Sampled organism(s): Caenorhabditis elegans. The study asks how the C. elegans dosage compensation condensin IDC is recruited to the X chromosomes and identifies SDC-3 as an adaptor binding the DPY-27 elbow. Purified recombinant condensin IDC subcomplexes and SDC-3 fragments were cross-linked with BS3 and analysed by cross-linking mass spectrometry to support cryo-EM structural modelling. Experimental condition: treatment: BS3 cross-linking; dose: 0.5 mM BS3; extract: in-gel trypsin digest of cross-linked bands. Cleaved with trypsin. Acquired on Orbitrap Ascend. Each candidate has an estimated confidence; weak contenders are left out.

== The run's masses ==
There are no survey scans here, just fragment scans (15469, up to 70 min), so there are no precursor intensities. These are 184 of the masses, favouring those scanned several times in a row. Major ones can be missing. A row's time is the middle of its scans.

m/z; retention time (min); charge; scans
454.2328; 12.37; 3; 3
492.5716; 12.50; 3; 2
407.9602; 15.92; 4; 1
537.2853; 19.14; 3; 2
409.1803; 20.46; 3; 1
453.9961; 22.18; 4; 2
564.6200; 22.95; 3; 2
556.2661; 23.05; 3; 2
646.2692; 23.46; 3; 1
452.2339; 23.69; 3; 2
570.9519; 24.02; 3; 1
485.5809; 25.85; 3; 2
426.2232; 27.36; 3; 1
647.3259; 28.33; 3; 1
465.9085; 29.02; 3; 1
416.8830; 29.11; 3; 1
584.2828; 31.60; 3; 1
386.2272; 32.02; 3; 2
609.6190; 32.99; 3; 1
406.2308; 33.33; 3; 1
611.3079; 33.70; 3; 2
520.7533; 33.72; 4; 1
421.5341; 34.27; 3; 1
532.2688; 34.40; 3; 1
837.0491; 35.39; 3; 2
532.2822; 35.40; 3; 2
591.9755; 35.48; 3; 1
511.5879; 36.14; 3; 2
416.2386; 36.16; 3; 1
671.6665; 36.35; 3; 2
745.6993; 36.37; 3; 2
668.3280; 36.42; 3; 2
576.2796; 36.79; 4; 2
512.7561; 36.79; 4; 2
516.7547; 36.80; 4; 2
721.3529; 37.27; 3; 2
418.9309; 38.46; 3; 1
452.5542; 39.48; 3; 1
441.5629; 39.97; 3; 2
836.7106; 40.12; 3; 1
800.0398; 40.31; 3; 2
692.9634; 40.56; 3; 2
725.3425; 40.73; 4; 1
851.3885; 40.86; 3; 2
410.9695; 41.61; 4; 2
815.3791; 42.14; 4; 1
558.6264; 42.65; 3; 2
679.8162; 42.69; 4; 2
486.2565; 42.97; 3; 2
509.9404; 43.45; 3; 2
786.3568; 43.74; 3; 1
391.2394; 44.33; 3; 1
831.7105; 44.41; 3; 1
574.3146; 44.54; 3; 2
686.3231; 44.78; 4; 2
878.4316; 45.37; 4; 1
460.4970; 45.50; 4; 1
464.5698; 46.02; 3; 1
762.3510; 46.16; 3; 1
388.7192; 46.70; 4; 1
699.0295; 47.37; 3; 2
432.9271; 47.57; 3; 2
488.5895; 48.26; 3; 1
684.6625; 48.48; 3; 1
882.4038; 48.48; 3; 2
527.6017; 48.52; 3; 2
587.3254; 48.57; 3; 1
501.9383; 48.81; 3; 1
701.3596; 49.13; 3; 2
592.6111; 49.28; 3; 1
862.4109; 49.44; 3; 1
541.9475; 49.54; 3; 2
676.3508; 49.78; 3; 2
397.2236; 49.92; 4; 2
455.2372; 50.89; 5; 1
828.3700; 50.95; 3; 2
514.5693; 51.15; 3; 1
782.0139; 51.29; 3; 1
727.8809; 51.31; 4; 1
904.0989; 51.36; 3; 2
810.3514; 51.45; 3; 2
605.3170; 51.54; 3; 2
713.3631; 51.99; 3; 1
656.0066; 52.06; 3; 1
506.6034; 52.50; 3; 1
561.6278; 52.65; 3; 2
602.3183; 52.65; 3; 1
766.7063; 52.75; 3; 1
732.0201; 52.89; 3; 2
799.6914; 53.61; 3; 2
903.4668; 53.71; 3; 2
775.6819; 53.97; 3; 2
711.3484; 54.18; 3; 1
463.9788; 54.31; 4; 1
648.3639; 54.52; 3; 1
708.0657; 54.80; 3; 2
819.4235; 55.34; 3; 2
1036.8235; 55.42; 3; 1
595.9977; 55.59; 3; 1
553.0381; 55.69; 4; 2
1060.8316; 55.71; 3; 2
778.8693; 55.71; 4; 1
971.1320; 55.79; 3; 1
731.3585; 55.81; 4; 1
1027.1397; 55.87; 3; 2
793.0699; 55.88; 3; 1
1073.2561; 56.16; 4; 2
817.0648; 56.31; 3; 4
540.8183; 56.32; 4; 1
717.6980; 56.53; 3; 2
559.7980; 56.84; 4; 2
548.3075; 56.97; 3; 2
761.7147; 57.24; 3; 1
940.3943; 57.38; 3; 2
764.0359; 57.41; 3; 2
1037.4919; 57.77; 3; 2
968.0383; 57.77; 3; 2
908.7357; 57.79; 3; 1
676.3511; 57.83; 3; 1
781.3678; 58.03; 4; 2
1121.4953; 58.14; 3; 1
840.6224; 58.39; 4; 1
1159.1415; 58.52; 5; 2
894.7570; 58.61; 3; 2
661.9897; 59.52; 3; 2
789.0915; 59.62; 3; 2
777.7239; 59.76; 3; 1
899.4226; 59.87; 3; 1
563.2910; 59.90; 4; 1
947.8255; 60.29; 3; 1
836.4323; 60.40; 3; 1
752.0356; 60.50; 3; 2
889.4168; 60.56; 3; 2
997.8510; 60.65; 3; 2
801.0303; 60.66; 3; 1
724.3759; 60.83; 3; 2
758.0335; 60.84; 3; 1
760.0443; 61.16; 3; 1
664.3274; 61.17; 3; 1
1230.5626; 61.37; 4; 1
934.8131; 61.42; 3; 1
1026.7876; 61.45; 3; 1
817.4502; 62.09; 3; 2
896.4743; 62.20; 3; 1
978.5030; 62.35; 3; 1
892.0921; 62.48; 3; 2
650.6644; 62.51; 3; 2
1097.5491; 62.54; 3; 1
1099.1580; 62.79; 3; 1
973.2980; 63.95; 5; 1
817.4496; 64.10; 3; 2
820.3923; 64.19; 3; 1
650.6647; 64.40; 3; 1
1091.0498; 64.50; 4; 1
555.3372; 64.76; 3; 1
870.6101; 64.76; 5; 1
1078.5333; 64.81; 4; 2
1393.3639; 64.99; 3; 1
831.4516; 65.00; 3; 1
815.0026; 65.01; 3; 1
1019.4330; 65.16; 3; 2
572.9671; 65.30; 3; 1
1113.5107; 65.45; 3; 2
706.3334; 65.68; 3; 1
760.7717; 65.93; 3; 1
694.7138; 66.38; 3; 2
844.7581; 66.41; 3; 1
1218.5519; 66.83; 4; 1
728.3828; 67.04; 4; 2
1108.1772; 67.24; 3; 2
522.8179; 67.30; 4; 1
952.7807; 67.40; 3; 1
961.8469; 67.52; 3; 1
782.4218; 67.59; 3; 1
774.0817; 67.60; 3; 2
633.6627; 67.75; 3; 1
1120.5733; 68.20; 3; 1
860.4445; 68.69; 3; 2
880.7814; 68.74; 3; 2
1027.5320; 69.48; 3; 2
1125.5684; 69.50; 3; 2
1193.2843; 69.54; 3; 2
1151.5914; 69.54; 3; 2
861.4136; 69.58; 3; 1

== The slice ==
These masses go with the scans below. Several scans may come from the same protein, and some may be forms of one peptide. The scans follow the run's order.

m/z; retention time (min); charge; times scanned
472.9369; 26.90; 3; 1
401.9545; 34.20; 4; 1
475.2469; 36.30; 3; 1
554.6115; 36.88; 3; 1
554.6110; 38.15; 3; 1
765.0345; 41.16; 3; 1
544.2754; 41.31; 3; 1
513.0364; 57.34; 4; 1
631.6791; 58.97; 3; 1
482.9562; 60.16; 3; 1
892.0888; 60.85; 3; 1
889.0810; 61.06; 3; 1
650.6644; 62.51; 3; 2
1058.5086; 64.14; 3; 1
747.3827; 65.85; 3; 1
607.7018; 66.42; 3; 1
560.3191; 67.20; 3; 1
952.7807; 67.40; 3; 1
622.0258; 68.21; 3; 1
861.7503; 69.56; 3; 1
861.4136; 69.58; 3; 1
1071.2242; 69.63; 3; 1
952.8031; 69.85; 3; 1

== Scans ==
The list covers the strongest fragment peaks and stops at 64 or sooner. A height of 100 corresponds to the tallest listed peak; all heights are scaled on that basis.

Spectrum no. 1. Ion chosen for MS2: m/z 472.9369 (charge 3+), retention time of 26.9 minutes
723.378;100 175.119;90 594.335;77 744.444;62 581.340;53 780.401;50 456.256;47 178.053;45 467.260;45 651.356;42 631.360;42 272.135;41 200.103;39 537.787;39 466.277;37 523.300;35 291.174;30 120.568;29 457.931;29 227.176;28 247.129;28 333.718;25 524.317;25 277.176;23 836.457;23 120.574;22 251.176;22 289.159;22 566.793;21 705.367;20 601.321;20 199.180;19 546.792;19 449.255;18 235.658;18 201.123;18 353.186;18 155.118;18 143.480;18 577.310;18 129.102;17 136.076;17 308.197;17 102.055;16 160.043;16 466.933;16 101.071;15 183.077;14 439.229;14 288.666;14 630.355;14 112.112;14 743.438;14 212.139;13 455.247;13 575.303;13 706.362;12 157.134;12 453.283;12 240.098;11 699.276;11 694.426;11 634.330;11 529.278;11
Rank 1: unassigned

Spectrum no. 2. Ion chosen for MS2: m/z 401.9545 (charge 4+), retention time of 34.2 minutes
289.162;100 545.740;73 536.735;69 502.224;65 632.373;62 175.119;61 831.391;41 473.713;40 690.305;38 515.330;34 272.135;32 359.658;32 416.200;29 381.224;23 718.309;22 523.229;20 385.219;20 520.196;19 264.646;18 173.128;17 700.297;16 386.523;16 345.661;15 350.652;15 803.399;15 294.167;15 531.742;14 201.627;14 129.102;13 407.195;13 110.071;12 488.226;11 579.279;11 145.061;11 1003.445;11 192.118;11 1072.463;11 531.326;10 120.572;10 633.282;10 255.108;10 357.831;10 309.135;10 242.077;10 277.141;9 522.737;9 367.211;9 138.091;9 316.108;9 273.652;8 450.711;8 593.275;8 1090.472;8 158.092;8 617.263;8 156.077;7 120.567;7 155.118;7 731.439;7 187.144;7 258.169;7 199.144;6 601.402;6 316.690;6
Rank 1: EAPYDPSKDSILNR
Confidence: 0.90
From: Probable V-type proton ATPase subunit F (vha-9, Q23680)
Assigned peaks: 175.119 = y1, 289.162 = y2, 201.627 = y3^2, 515.330 = y4, 258.169 = y4^2, 1003.445 = b9, 502.224 = b9^2, 1090.472 = b10, 545.740 = b10^2, 158.092 = y1-17, 272.135 = y2-17, 385.219 = y3-17, 1072.463 = b10-18, 536.735 = b10-18^2, 593.275 = b11-18^2

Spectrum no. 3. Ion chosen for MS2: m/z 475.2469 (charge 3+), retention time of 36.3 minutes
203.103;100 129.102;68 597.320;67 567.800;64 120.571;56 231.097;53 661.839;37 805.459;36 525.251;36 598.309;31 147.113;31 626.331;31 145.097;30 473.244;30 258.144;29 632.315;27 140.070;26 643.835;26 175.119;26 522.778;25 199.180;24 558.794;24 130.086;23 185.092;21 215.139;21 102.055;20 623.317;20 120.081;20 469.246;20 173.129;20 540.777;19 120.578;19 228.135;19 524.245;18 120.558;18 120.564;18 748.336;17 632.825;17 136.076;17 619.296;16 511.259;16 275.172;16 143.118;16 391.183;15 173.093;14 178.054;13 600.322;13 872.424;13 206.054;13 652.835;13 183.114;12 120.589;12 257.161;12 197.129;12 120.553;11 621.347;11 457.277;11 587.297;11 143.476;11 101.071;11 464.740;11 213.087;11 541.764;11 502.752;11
Rank 1: not identified

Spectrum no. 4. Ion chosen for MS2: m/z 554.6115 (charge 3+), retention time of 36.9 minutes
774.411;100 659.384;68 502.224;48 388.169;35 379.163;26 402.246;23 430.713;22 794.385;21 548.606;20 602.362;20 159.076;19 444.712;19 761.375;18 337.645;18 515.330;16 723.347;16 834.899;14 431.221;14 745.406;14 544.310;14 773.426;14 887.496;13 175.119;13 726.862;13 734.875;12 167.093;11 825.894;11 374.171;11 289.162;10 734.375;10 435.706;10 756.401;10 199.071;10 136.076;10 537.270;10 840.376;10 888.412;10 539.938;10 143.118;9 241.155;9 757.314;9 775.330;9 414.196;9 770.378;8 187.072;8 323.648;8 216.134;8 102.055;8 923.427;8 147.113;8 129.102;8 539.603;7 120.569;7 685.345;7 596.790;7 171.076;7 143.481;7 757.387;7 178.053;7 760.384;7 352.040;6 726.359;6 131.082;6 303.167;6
Rank 1: EAPYDPSKD(+57.02)SILNR
Confidence: 0.40
From: Probable V-type proton ATPase subunit F (vha-9, Q23680), if the peptide is right
Assigned peaks: 175.119 = y1, 289.162 = y2, 402.246 = y3, 515.330 = y4, 602.362 = y5, 774.411 = y6, 888.412 = b8, 444.712 = b8^2, 756.401 = y6-18, 757.387 = y6-17, 435.706 = b8-18^2, 102.055 = a1, 548.606 = precursor-18^3, 136.076 = imm Y

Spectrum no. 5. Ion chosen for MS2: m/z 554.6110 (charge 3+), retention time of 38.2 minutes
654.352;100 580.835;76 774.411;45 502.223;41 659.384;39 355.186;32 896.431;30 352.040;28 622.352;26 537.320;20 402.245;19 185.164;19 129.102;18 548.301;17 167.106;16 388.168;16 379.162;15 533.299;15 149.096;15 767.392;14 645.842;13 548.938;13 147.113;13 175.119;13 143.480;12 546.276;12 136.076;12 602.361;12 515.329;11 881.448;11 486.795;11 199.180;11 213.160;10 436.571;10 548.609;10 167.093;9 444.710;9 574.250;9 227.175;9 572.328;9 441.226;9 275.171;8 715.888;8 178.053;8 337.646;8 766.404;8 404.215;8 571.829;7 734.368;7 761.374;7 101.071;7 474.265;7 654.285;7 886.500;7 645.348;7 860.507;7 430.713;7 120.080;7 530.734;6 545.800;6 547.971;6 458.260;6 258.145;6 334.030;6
Rank 1: EAPYDPSKD(+57.02)SILNR
Confidence: 0.35
From: Probable V-type proton ATPase subunit F (vha-9, Q23680), if the peptide is right
Assigned peaks: 175.119 = y1, 402.245 = y3, 515.329 = y4, 602.361 = y5, 774.411 = y6, 444.710 = b8^2, 530.734 = b9^2, 574.250 = b10^2, 548.609 = precursor-18^3, 548.938 = precursor-17^3, 136.076 = imm Y

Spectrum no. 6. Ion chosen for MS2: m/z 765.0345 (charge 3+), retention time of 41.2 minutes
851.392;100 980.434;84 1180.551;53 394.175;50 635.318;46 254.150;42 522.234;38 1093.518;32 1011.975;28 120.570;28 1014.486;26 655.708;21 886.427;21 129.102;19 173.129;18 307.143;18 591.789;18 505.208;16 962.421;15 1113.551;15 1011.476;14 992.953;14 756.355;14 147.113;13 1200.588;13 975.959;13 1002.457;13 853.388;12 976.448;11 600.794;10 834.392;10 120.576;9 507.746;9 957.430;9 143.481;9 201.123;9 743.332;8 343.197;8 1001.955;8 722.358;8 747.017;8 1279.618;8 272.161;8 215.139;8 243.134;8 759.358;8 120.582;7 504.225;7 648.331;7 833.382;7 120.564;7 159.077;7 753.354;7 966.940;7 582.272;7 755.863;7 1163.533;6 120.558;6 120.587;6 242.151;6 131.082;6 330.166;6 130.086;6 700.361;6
Rank 1: GTIANDKGEQVSIESEIQSC(+57.02)K
Confidence: 0.75
Assigned peaks: 147.113 = y1, 307.143 = y2, 394.175 = y3, 522.234 = y4, 635.318 = y5, 851.392 = y7, 980.434 = y8, 1093.518 = y9, 1180.551 = y10, 1279.618 = y11, 975.959 = y17^2, 1011.476 = y18^2, 159.077 = b2, 272.161 = b3, 343.197 = b4, 700.361 = b7, 886.427 = b9, 1014.486 = b10, 507.746 = b10^2, 1113.551 = b11, 1200.588 = b12, 600.794 = b12^2, 129.102 = y1-18, 130.086 = y1-17, 504.225 = y4-18, 505.208 = y4-17, 833.382 = y7-18, 962.421 = y8-18, 1163.533 = y10-17, 254.150 = b3-18, 591.789 = b12-18^2, 648.331 = b13-18^2, 131.082 = a2, 759.358 = precursor-17^3, 173.129 = int(SI-28), 201.123 = int(SI), 215.139 = int(TI), 242.151 = int(IQ), 243.134 = int(IE), 330.166 = int(SIE), 1011.975 = y18^2 iso1

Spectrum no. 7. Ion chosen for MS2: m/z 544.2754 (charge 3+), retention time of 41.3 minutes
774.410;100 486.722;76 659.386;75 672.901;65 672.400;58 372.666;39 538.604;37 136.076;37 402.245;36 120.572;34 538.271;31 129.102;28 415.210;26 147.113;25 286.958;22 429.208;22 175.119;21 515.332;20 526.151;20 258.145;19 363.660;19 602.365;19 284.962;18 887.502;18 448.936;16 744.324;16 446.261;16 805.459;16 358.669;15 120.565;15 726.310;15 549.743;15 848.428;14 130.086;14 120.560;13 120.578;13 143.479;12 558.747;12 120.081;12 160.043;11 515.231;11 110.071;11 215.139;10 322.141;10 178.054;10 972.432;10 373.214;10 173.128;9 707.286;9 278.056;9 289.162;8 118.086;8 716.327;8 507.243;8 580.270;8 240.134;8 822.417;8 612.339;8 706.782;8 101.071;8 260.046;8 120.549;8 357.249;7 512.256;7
Rank 1: (+26.02)-EAPYDPSKDSILNR
Confidence: 0.25
From: Probable V-type proton ATPase subunit F (vha-9, Q23680), if the peptide is right
Assigned peaks: 175.119 = y1, 289.162 = y2, 402.245 = y3, 515.332 = y4, 602.365 = y5, 515.231 = b9^2, 558.747 = b10^2, 549.743 = b10-18^2, 538.271 = precursor-18^3, 538.604 = precursor-17^3, 136.076 = imm Y

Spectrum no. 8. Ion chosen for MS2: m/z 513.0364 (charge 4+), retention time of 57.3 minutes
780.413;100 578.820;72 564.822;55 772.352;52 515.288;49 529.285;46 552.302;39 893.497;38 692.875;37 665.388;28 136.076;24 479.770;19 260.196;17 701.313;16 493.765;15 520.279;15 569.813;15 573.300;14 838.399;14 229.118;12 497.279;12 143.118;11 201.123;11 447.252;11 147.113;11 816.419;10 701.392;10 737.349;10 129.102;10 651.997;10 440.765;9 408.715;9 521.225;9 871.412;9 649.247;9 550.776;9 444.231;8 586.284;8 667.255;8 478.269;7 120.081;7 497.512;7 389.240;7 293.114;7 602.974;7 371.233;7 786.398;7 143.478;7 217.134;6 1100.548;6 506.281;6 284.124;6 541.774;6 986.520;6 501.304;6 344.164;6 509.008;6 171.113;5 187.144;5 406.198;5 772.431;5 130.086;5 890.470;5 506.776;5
Rank 1: RTISDKDGIAVIDLYELK
Confidence: 0.99
From: Condensin complex subunit capg-1 (capg-1, G5EFJ4)
Assigned peaks: 147.113 = y1, 260.196 = y2, 389.240 = y3, 552.302 = y4, 665.388 = y5, 780.413 = y6, 893.497 = y7, 447.252 = y7^2, 573.300 = b5, 701.392 = b6, 816.419 = b7, 408.715 = b7^2, 986.520 = b9, 493.765 = b9^2, 529.285 = b10^2, 578.820 = b11^2, 692.875 = b13^2, 129.102 = y1-18, 130.086 = y1-17, 520.279 = b10-18^2, 569.813 = b11-18^2, 143.118 = int(GI-28), 171.113 = int(GI), 201.123 = int(IS), 229.118 = int(ID), 293.114 = int(YE), 406.198 = int(LYE), 521.225 = int(DLYE), 136.076 = imm Y
Probably co-isolated: DSVSDYVADYFEK, charge 3, m/z 513.23; its peaks: 586.284 = y4, 667.255 = b6, 701.313 = y5, 772.352 = y6

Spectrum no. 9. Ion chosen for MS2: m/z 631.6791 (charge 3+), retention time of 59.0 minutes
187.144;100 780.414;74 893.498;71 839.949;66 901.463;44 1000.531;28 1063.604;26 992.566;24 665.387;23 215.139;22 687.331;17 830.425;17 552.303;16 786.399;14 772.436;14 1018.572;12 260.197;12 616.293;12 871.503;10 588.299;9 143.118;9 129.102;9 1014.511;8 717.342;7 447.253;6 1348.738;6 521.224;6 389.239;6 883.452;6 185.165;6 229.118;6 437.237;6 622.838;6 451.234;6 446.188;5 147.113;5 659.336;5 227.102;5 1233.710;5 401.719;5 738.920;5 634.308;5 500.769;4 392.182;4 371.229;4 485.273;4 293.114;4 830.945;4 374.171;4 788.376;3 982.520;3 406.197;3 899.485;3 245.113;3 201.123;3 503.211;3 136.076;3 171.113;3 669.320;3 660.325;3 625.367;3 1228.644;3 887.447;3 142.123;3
Compared with scan 8, this peptide measures about 156.10 Da lighter. The peaks in common include that scan's y1, y2, y3, y4, y5, y6, y7 and y7^2. Moved by the same mass, divided by the ion's charge: scan 8's b7 to 660.325 (b6 here), b9 to 830.425 (b8 here), b10^2 to 451.234 (b9^2 here), b11^2 to 500.769 (b10^2 here).
Rank 1: TISDKDGIAVIDLYELK
Confidence: 0.99
From: Condensin complex subunit capg-1 (capg-1, G5EFJ4)
Assigned peaks: 147.113 = y1, 260.197 = y2, 389.239 = y3, 552.303 = y4, 665.387 = y5, 780.414 = y6, 893.498 = y7, 447.253 = y7^2, 992.566 = y8, 1063.604 = y9, 1233.710 = y11, 1348.738 = y12, 738.920 = y13^2, 839.949 = y15^2, 215.139 = b2, 660.325 = b6, 717.342 = b7, 830.425 = b8, 901.463 = b9, 451.234 = b9^2, 1000.531 = b10, 500.769 = b10^2, 1228.644 = b12, 129.102 = y1-18, 371.229 = y3-18, 830.945 = y15-18^2, 883.452 = b9-18, 982.520 = b10-18, 187.144 = a2, 143.118 = int(GI-28), 171.113 = int(GI), 201.123 = int(IS), 229.118 = int(ID), 293.114 = int(YE), 392.182 = int(DLY), 406.197 = int(LYE), 446.188 = int(SDKD), 521.224 = int(DLYE), 136.076 = imm Y

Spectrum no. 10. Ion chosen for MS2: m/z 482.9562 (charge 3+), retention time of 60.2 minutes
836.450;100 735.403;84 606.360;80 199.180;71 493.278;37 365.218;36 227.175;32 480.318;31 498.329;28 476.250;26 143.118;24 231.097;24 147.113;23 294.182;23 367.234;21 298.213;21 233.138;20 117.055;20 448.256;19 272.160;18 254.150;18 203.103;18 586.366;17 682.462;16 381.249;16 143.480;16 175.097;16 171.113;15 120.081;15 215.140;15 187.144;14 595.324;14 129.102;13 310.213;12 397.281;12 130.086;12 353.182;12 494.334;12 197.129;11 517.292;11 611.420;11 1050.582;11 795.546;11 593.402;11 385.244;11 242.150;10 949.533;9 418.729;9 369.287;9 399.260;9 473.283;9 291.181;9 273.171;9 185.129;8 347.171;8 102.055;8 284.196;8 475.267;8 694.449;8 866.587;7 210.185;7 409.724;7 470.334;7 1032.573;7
Rank 1: LIAVTITEIQAFK
Confidence: 0.99
From: Condensin complex subunit capg-1 (capg-1, G5EFJ4)
Assigned peaks: 147.113 = y1, 294.182 = y2, 365.218 = y3, 493.278 = y4, 606.360 = y5, 735.403 = y6, 836.450 = y7, 418.729 = y7^2, 949.533 = y8, 475.267 = y8^2, 1050.582 = y9, 227.175 = b2, 298.213 = b3, 397.281 = b4, 498.329 = b5, 129.102 = y1-18, 130.086 = y1-17, 476.250 = y4-17, 409.724 = y7-18^2, 1032.573 = y9-18, 480.318 = b5-18, 593.402 = b6-18, 694.449 = b7-18, 199.180 = a2, 369.287 = a4, 470.334 = a5, 143.118 = int(AV-28), 171.113 = int(AV), 185.129 = int(IA), 187.144 = int(TI-28), 197.129 = int(TI-18), 203.103 = int(TE-28), 215.140 = int(TI), 231.097 = int(TE), 242.150 = int(IQ), 254.150 = int(AVT-18), 272.160 = int(AVT), 284.196 = int(IAV), 347.171 = int(QAF), 385.244 = int(IAVT), 102.055 = imm E, 120.081 = imm F

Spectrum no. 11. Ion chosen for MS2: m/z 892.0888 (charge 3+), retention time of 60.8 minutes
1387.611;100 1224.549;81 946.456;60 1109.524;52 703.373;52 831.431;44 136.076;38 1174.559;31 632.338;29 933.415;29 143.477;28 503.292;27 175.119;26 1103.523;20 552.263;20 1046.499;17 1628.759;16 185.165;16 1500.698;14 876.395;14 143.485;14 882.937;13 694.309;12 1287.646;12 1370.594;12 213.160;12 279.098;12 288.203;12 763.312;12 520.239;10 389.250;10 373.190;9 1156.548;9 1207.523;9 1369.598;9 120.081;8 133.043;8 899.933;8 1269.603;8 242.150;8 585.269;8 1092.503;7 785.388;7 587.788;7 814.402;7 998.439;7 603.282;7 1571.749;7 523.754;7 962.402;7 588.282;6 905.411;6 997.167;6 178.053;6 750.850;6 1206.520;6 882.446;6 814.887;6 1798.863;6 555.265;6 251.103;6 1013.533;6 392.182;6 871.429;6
Rank 1: VLC(+57.02)TEC(+57.02)IGIGAIYDYDQAENTLR
Confidence: 0.99
From: Condensin complex subunit capg-1 (capg-1, G5EFJ4)
Assigned peaks: 175.119 = y1, 288.203 = y2, 389.250 = y3, 503.292 = y4, 632.338 = y5, 703.373 = y6, 831.431 = y7, 946.456 = y8, 1109.524 = y9, 555.265 = y9^2, 1224.549 = y10, 1387.611 = y11, 694.309 = y11^2, 1500.698 = y12, 750.850 = y12^2, 1571.749 = y13, 1628.759 = y14, 814.887 = y14^2, 871.429 = y15^2, 1798.863 = y16, 899.933 = y16^2, 213.160 = b2, 373.190 = b3, 603.282 = b5, 763.312 = b6, 876.395 = b7, 933.415 = b8, 1046.499 = b9, 1103.523 = b10, 1174.559 = b11, 1287.646 = b12, 814.402 = y7-17, 1092.503 = y9-17, 1207.523 = y10-17, 1369.598 = y11-18, 1370.594 = y11-17, 585.269 = b5-18, 1156.548 = b11-18, 185.165 = a2, 242.150 = int(IGA), 251.103 = int(YD-28), 279.098 = int(YD), 392.182 = int(IYD), 133.043 = imm C(cam), 136.076 = imm Y

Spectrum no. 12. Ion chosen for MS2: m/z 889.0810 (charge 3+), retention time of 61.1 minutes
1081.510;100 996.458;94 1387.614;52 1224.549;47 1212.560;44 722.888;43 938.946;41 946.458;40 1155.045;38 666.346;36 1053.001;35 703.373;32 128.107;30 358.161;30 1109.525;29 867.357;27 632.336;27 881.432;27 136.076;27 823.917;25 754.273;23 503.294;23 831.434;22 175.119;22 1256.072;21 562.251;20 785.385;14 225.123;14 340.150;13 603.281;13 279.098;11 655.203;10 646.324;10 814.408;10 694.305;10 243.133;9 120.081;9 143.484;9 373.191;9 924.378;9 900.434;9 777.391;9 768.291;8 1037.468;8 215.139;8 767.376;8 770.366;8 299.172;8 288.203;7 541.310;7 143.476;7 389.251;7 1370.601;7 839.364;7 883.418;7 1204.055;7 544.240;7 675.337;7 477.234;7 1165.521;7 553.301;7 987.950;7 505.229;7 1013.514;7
Compared with scan 11, this peptide measures about 9.02 Da lighter. Recurring here: that scan's y5, y6, y7, y8, y9, y10, y11 and y11^2. Shifted by that mass: scan 11's b6 to 754.273, b7 to 867.357, b8 to 924.378, b9 to 1037.468, b11 to 1165.521.
Rank 1: VLC(+57.02)TEC(+47.98)IGIGAIYDYDQAENTLR
Confidence: 0.90
From: Condensin complex subunit capg-1 (capg-1, G5EFJ4)
Assigned peaks: 175.119 = y1, 288.203 = y2, 389.251 = y3, 503.294 = y4, 632.336 = y5, 703.373 = y6, 831.434 = y7, 946.458 = y8, 1109.525 = y9, 1224.549 = y10, 1387.614 = y11, 694.305 = y11^2, 373.191 = b3, 603.281 = b5, 754.273 = b6, 867.357 = b7, 924.378 = b8, 1037.468 = b9, 1165.521 = b11, 814.408 = y7-17, 839.364 = a7, 299.172 = int(GIGA), 136.076 = imm Y

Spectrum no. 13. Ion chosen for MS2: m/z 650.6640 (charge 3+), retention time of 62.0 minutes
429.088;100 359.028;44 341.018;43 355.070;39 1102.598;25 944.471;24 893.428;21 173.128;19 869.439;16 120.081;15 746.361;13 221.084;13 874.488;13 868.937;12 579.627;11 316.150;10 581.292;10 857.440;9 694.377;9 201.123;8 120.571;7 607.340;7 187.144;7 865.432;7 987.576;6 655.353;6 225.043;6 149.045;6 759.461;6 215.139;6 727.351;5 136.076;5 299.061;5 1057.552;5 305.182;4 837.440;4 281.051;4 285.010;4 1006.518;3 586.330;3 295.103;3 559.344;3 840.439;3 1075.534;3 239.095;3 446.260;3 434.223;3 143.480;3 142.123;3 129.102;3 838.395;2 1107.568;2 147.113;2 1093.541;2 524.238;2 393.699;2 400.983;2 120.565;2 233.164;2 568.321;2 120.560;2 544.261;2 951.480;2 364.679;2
Rank 1: RINTTC(+57.02)FISYIFETGK
Confidence: 0.99
From: Condensin complex subunit capg-1 (capg-1, G5EFJ4)
Assigned peaks: 147.113 = y1, 305.182 = y3, 434.223 = y4, 581.292 = y5, 694.377 = y6, 857.440 = y7, 944.471 = y8, 1057.552 = y9, 586.330 = b5, 746.361 = b6, 893.428 = b7, 1006.518 = b8, 1093.541 = b9, 129.102 = y1-18, 568.321 = b5-18, 364.679 = b6-18^2, 1075.534 = b9-18, 865.432 = a7, 120.081 = imm F, 136.076 = imm Y

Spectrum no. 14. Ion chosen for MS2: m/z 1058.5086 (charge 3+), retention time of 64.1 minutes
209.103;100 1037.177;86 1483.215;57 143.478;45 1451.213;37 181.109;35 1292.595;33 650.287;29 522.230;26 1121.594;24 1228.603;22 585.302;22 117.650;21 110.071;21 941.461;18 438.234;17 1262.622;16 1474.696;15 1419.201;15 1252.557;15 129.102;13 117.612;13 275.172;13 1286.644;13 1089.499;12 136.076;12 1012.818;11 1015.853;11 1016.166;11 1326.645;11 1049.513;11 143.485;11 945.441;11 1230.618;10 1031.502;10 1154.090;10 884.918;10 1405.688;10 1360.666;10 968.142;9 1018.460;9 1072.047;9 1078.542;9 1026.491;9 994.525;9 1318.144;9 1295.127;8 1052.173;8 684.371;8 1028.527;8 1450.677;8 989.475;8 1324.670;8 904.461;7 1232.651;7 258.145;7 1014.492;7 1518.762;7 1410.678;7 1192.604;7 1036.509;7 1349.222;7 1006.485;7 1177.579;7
Rank 1: HAPTDQPGVDAYKQM(+15.99)LISMLM(+31.99)NVFYQK
Confidence: 0.45
Other candidates: HAPTDQPGVDAYKQM(+15.99)LISM(+31.99)LMNVFYQK [0.40]
Too few site-determining ions to place the modification firmly.
From: Condensin complex subunit capg-1 (capg-1, G5EFJ4)
Assigned peaks (top candidate): 275.172 = y2, 438.234 = y3, 585.302 = y4, 684.371 = y5, 1292.595 = y10, 1405.688 = y11, 1518.762 = y12, 1078.542 = y17^2, 1262.622 = y21^2, 1326.645 = y22^2, 1483.215 = y25^2, 1012.818 = y26^3, 209.103 = b2, 522.230 = b5, 650.287 = b6, 1018.460 = b10, 1089.499 = b11, 1252.557 = b12, 884.918 = b16^2, 941.461 = b17^2, 129.102 = y1-18, 258.145 = y2-17, 1230.618 = y21-64^2, 1318.144 = y22-17^2, 1451.213 = y25-64^2, 1474.696 = y25-17^2, 181.109 = a2, 1037.177 = precursor-64^3, 110.071 = imm H, 136.076 = imm Y

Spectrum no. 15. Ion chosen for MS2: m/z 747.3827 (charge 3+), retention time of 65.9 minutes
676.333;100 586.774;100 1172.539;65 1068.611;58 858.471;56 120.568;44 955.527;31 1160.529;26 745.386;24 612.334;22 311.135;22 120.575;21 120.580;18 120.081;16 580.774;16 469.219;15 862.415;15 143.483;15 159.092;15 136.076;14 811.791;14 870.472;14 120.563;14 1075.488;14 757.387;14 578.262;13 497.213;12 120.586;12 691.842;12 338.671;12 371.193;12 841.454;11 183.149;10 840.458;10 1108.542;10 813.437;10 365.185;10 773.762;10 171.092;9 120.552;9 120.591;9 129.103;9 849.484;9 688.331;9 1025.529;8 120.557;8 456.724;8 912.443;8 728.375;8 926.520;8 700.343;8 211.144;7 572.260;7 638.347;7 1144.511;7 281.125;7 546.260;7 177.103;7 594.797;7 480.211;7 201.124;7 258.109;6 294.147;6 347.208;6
Rank 1: GLGFLQEIPIPSNWPVDAMK(+27.99)
Confidence: 0.40
From: Condensin complex subunit capg-1 (capg-1, G5EFJ4), if the peptide is right
Assigned peaks: 688.331 = y6, 1075.488 = y9, 1172.539 = y10, 586.774 = y10^2, 691.842 = y12^2, 728.375 = y19^3, 745.386 = b7, 858.471 = b8, 955.527 = b9, 1068.611 = b10, 578.262 = y10-17^2, 840.458 = b8-18, 371.193 = int(LQE), 120.081 = imm F, 159.092 = imm W, 841.454 = b8-18 iso1

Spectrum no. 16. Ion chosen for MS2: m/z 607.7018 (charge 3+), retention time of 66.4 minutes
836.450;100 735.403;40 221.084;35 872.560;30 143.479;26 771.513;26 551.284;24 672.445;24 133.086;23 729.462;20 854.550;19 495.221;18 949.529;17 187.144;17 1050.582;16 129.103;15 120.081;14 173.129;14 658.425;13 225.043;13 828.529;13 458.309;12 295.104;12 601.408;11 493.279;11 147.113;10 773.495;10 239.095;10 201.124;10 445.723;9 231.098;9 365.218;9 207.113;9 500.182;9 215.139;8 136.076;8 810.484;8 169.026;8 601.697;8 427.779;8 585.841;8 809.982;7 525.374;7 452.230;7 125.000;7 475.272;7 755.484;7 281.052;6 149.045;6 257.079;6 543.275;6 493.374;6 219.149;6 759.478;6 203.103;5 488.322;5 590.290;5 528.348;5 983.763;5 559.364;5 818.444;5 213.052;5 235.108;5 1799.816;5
Against scan 10, this peptide measures about 374.24 Da heavier. Shared peaks include that scan's y1, y3, y4, y6, y7, y8, y8^2 and y9. Moved by the same mass: that scan's b2 to 601.408 (b5 here), b3 to 672.445 (b6 here), b4 to 771.513 (b7 here), b5 to 872.560 (b8 here).
Rank 1: VFKLIAVTITEIQAFK
Confidence: 0.99
From: Condensin complex subunit capg-1 (capg-1, G5EFJ4)
Assigned peaks: 147.113 = y1, 365.218 = y3, 493.279 = y4, 735.403 = y6, 836.450 = y7, 949.529 = y8, 475.272 = y8^2, 1050.582 = y9, 488.322 = b4, 601.408 = b5, 672.445 = b6, 771.513 = b7, 872.560 = b8, 129.103 = y1-18, 818.444 = y7-18, 854.550 = b8-18, 427.779 = b8-18^2, 219.149 = a2, 601.697 = precursor-18^3, 173.129 = int(VT-28), 187.144 = int(TI-28), 201.124 = int(VT), 203.103 = int(TE-28), 215.139 = int(TI), 231.098 = int(TE), 120.081 = imm F

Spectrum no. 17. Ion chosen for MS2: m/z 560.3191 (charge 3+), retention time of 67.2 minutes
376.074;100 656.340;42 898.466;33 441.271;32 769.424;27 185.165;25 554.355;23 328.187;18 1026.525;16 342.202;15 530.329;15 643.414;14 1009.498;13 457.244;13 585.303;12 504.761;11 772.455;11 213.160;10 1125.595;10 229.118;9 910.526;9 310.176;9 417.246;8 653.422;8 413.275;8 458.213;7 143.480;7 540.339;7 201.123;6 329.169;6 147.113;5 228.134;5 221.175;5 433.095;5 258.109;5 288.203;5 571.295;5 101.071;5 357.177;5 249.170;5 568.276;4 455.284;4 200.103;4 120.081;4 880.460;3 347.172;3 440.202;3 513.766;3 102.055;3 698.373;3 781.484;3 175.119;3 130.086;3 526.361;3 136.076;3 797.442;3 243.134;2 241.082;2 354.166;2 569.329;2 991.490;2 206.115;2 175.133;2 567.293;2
Rank 1: VIDLIVQELAQFYK
Confidence: 0.99
From: Condensin complex subunit capg-1 (capg-1, G5EFJ4)
Assigned peaks: 147.113 = y1, 310.176 = y2, 457.244 = y3, 585.303 = y4, 656.340 = y5, 769.424 = y6, 898.466 = y7, 1026.525 = y8, 513.766 = y8^2, 1125.595 = y9, 213.160 = b2, 328.187 = b3, 441.271 = b4, 554.355 = b5, 653.422 = b6, 781.484 = b7, 910.526 = b8, 130.086 = y1-17, 567.293 = y4-18, 568.276 = y4-17, 880.460 = y7-18, 1009.498 = y8-17, 504.761 = y8-18^2, 185.165 = a2, 413.275 = a4, 526.361 = a5, 200.103 = int(AQ), 201.123 = int(ID-28), 228.134 = int(VQ), 229.118 = int(ID), 243.134 = int(EL), 258.109 = int(QE), 342.202 = int(IDL), 347.172 = int(AQF), 357.177 = int(VQE), 455.284 = int(IDLI), 101.071 = imm Q, 102.055 = imm E, 120.081 = imm F, 136.076 = imm Y

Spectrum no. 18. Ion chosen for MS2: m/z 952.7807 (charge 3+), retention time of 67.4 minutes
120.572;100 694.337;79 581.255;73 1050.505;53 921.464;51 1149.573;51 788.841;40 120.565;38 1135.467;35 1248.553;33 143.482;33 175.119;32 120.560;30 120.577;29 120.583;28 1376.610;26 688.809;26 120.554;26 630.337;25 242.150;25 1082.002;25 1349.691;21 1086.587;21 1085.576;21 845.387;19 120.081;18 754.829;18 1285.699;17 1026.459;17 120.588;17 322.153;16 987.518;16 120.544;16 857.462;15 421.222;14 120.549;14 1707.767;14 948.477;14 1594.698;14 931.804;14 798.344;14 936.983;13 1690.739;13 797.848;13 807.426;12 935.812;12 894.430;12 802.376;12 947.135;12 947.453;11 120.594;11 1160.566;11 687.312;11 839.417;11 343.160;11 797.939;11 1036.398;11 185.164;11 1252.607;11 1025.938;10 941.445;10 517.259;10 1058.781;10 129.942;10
Rank 1: ADYEDH(+57.02)TFVLQMSIVENIIC(+57.02)VM(+15.99)R
Confidence: 0.30
Other candidates: AD(+57.02)YEDHTFVLQMSIVENIIC(+57.02)VM(+15.99)R [0.15]; ADYED(+57.02)HTFVLQMSIVENIIC(+57.02)VM(+15.99)R [0.15]; ADYE(+57.02)DHTFVLQMSIVENIIC(+57.02)VM(+15.99)R [0.10]
Too few site-determining ions to place the modification firmly.
From: Condensin complex subunit capg-1 (capg-1, G5EFJ4), if the peptide is right
Assigned peaks (top candidate): 175.119 = y1, 322.153 = y2, 421.222 = y3, 581.255 = y4, 694.337 = y5, 807.426 = y6, 921.464 = y7, 1050.505 = y8, 1149.573 = y9, 1349.691 = y11, 1036.398 = b8, 1135.467 = b9, 1248.553 = b10, 1376.610 = b11, 688.809 = b11^2, 797.848 = b13^2, 1707.767 = b14, 1082.002 = b18^2, 630.337 = y5-64, 857.462 = y7-64, 1085.576 = y9-64, 1285.699 = y11-64, 788.841 = b13-18^2, 1690.739 = b14-17, 845.387 = b14-18^2, 242.150 = int(LQ), 343.160 = int(VEN), 120.081 = imm F, 798.344 = b13^2 iso1, 1086.587 = y9-64 iso1

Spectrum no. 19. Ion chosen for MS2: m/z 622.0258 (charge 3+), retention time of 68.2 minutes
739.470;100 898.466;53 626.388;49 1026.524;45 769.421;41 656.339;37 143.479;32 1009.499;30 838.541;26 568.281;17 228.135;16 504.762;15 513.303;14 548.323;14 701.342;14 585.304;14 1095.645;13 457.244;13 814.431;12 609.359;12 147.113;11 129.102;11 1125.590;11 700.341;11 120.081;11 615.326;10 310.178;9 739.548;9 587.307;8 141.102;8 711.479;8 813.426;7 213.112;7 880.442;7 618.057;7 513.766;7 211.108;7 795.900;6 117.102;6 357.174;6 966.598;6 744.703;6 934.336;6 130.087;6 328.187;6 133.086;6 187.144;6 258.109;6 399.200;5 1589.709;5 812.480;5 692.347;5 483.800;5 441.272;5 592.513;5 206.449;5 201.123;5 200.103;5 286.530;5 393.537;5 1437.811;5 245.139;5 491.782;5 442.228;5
Rank 1: K(+57.02)VIDLIVQELAQFYK
Confidence: 0.30
Other candidates: KVID(+57.02)LIVQELAQFYK [0.25]; (+57.02)-KVIDLIVQELAQFYK [0.20]
Too few site-determining ions to place the modification firmly.
From: Condensin complex subunit capg-1 (capg-1, G5EFJ4), if the peptide is right
Assigned peaks (top candidate): 147.113 = y1, 310.178 = y2, 457.244 = y3, 585.304 = y4, 656.339 = y5, 769.421 = y6, 898.466 = y7, 1026.524 = y8, 513.766 = y8^2, 1125.590 = y9, 513.303 = b4, 626.388 = b5, 739.470 = b6, 838.541 = b7, 966.598 = b8, 483.800 = b8^2, 1095.645 = b9, 548.323 = b9^2, 129.102 = y1-18, 130.087 = y1-17, 568.281 = y4-17, 1009.499 = y8-17, 504.762 = y8-18^2, 609.359 = b5-17, 711.479 = a6, 200.103 = int(AQ), 228.135 = int(VQ), 258.109 = int(QE), 328.187 = int(VID), 357.174 = int(VQE), 441.272 = int(VIDL), 442.228 = int(QELA), 120.081 = imm F

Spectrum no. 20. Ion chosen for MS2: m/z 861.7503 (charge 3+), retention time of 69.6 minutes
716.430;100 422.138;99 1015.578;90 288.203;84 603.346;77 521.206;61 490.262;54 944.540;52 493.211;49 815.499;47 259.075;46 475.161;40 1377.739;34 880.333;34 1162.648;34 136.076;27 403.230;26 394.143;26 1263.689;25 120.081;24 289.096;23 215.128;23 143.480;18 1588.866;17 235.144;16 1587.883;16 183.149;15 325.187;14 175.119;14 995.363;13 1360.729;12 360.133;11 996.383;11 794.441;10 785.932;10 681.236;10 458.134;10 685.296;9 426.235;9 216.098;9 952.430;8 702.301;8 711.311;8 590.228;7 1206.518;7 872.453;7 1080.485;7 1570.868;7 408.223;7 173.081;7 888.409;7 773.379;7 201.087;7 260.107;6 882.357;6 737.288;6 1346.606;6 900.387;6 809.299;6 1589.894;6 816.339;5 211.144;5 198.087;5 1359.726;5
Rank 1: QMYVC(+57.02)QADPINTFAEVLISDLR
Confidence: 0.90
From: Condensin complex subunit capg-1 (capg-1, G5EFJ4)
Assigned peaks: 175.119 = y1, 288.203 = y2, 403.230 = y3, 490.262 = y4, 603.346 = y5, 716.430 = y6, 815.499 = y7, 944.540 = y8, 1015.578 = y9, 1162.648 = y10, 1263.689 = y11, 1377.739 = y12, 1587.883 = y14, 794.441 = y14^2, 260.107 = b2, 996.383 = b8, 1206.518 = b10, 1359.726 = y12-18, 785.932 = y14-17^2, 183.149 = int(PI-28), 198.087 = int(NT-18), 201.087 = int(AE), 211.144 = int(PI), 216.098 = int(NT), 289.096 = int(C(+57.02)Q), 325.187 = int(PIN), 360.133 = int(C(+57.02)QA), 426.235 = int(PINT), 475.161 = int(C(+57.02)QAD), 120.081 = imm F, 136.076 = imm Y

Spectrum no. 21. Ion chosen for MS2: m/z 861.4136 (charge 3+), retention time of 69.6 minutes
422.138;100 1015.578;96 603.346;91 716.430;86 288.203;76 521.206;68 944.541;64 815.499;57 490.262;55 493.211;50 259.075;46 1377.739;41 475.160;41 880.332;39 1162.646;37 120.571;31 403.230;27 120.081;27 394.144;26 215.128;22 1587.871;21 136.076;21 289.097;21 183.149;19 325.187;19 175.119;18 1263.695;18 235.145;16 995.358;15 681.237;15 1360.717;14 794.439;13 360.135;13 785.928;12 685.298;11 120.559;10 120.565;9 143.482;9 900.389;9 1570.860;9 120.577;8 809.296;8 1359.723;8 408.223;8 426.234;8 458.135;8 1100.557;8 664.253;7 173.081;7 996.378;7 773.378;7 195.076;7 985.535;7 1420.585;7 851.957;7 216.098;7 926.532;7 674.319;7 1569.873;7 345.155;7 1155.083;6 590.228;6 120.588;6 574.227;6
Against scan 20, this peptide measures about 1.01 Da lighter. Recurring here: scan 20's y7, y8, y9, y10, y11, y12, y14 and y14^2. Shifted by that mass: scan 20's b8 to 995.358.
Rank 1: (-17.03)-QM(+15.99)YVC(+57.02)QADPINTFAEVLISDLR
Confidence: 0.99
From: Condensin complex subunit capg-1 (capg-1, G5EFJ4)
Assigned peaks: 175.119 = y1, 288.203 = y2, 403.230 = y3, 490.262 = y4, 603.346 = y5, 716.430 = y6, 815.499 = y7, 944.541 = y8, 1015.578 = y9, 1162.646 = y10, 1263.695 = y11, 1377.739 = y12, 1587.871 = y14, 794.439 = y14^2, 851.957 = y15^2, 259.075 = b2, 422.138 = b3, 521.206 = b4, 681.237 = b5, 809.296 = b6, 880.332 = b7, 995.358 = b8, 1420.585 = b12, 926.532 = y8-18, 1359.723 = y12-18, 1360.717 = y12-17, 1569.873 = y14-18, 1570.860 = y14-17, 785.928 = y14-17^2, 195.076 = b2-64, 394.144 = a3, 493.211 = a4, 216.098 = int(NT), 289.097 = int(C(+57.02)Q), 325.187 = int(PIN), 360.135 = int(C(+57.02)QA), 426.234 = int(PINT), 475.160 = int(C(+57.02)QAD), 120.081 = imm F, 136.076 = imm Y

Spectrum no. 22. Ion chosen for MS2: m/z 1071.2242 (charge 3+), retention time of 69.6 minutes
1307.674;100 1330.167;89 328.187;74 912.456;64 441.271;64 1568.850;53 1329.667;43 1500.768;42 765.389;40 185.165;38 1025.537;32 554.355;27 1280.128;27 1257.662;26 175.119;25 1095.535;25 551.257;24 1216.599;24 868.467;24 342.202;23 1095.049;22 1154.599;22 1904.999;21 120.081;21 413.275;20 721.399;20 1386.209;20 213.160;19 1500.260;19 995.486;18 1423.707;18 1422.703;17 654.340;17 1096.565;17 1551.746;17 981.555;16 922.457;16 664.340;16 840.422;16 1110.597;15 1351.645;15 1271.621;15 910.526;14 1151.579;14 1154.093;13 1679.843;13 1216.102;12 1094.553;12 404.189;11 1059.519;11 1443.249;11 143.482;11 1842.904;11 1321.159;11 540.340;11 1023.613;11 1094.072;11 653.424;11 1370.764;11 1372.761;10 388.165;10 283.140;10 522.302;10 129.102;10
Against scan 17, this peptide measures about 1532.72 Da heavier. Recurring here: that scan's b2, b3, b4, b5, b6 and b8. Shifted by that mass, divided by the ion's charge: scan 17's y1 to 1679.843 (y14 here), y2 to 1842.904 (y15 here), y8^2 to 1280.128 (y21^2 here).
Rank 1: VIDLIVQELAQFYKEDPNALFTLFNDR
Confidence: 0.99
From: Condensin complex subunit capg-1 (capg-1, G5EFJ4)
Assigned peaks: 175.119 = y1, 404.189 = y3, 551.257 = y4, 664.340 = y5, 765.389 = y6, 912.456 = y7, 1025.537 = y8, 1307.674 = y11, 654.340 = y11^2, 1422.703 = y12, 1551.746 = y13, 1679.843 = y14, 840.422 = y14^2, 1842.904 = y15, 995.486 = y16^2, 1059.519 = y17^2, 1151.579 = y19^2, 1216.102 = y20^2, 1280.128 = y21^2, 1329.667 = y22^2, 1386.209 = y23^2, 1500.260 = y25^2, 213.160 = b2, 328.187 = b3, 441.271 = b4, 554.355 = b5, 653.424 = b6, 910.526 = b8, 1023.613 = b9, 1904.999 = b16, 1094.072 = b19^2, 1271.621 = y21-17^2, 1321.159 = y22-17^2, 185.165 = a2, 413.275 = a4, 283.140 = int(PNA), 342.202 = int(IDL), 120.081 = imm F, 1216.599 = y20^2 iso1, 1330.167 = y22^2 iso1, 1423.707 = y12 iso1, 1500.768 = y25^2 iso1

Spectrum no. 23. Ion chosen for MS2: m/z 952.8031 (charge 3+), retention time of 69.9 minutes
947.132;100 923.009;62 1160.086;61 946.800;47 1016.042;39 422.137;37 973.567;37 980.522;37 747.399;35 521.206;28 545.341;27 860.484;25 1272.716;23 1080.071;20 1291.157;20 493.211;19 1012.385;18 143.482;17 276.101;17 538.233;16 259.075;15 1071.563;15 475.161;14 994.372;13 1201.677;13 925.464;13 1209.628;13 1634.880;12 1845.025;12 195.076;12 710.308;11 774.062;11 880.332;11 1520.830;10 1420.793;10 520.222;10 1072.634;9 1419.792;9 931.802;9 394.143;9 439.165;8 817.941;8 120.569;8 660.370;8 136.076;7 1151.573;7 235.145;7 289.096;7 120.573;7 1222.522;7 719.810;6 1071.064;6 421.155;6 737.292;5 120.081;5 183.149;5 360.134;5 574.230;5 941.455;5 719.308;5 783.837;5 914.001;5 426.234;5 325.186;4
Rank 1: QM(+15.99)YVC(+57.02)QADPINTFAEVLISDLREK
Confidence: 0.99
From: Condensin complex subunit capg-1 (capg-1, G5EFJ4)
Assigned peaks: 545.341 = y4, 660.370 = y5, 747.399 = y6, 860.484 = y7, 973.567 = y8, 1072.634 = y9, 1201.677 = y10, 1272.716 = y11, 1419.792 = y12, 1520.830 = y13, 1634.880 = y14, 817.941 = y14^2, 1845.025 = y16, 923.009 = y16^2, 980.522 = y17^2, 1016.042 = y18^2, 1080.071 = y19^2, 1160.086 = y20^2, 1209.628 = y21^2, 1291.157 = y22^2, 276.101 = b2, 439.165 = b3, 538.233 = b4, 1012.385 = b8, 1222.522 = b10, 914.001 = y16-18^2, 1071.064 = y19-18^2, 1071.563 = y19-17^2, 1151.573 = y20-17^2, 259.075 = b2-17, 421.155 = b3-18, 422.137 = b3-17, 520.222 = b4-18, 521.206 = b4-17, 880.332 = b7-17, 994.372 = b8-18, 946.800 = precursor-18^3, 947.132 = precursor-17^3, 289.096 = int(C(+57.02)Q), 325.186 = int(PIN), 360.134 = int(C(+57.02)QA), 426.234 = int(PINT), 475.161 = int(C(+57.02)QAD), 120.081 = imm F, 136.076 = imm Y, 1420.793 = y12 iso1

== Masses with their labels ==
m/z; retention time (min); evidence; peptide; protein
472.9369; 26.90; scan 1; unassigned; -
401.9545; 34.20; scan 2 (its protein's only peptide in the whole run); EAPYDPSKDSILNR; vha-9 (rests on one peptide)
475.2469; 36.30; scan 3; unassigned; -
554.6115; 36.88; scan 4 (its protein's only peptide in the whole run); EAPYDPSKD(+57.02)SILNR (only a guess); vha-9, if the peptide is right (rests on one peptide)
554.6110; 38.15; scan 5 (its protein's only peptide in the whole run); EAPYDPSKD(+57.02)SILNR (only a guess); vha-9, if the peptide is right (rests on one peptide)
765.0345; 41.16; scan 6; GTIANDKGEQVSIESEIQSC(+57.02)K (uncertain); -
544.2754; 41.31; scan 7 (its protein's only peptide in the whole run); (+26.02)-EAPYDPSKDSILNR (only a guess); vha-9, if the peptide is right (rests on one peptide)
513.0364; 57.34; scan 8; RTISDKDGIAVIDLYELK; capg-1
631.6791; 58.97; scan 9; TISDKDGIAVIDLYELK; capg-1
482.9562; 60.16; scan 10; LIAVTITEIQAFK; capg-1
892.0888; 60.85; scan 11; VLC(+57.02)TEC(+57.02)IGIGAIYDYDQAENTLR; capg-1
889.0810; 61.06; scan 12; VLC(+57.02)TEC(+47.98)IGIGAIYDYDQAENTLR; capg-1
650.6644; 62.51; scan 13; RINTTC(+57.02)FISYIFETGK; capg-1
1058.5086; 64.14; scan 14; HAPTDQPGVDAYKQM(+15.99)LISMLM(+31.99)NVFYQK (site uncertain); capg-1
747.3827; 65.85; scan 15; GLGFLQEIPIPSNWPVDAMK(+27.99) (only a guess); capg-1, if the peptide is right
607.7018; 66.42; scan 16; VFKLIAVTITEIQAFK; capg-1
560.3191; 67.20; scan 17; VIDLIVQELAQFYK; capg-1
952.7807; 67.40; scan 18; ADYEDH(+57.02)TFVLQMSIVENIIC(+57.02)VM(+15.99)R (only a guess); capg-1, if the peptide is right
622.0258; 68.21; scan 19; K(+57.02)VIDLIVQELAQFYK (only a guess); capg-1, if the peptide is right
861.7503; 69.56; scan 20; QMYVC(+57.02)QADPINTFAEVLISDLR; capg-1
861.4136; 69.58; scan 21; (-17.03)-QM(+15.99)YVC(+57.02)QADPINTFAEVLISDLR; capg-1
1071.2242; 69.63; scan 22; VIDLIVQELAQFYKEDPNALFTLFNDR; capg-1
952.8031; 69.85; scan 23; QM(+15.99)YVC(+57.02)QADPINTFAEVLISDLREK; capg-1

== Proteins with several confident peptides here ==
- Scans 8, 9, 10, 11, 12, 13, 14, 16, 17, 20, 21, 22 and 23: 11 peptides of Condensin complex subunit capg-1 (capg-1, G5EFJ4). These scans cover residues 156-171, 196-211, 444-467, 584-610, 612-638, 679-696 and 735-757 of its 1153 residues. Scans 15, 18 and 19 may belong here too.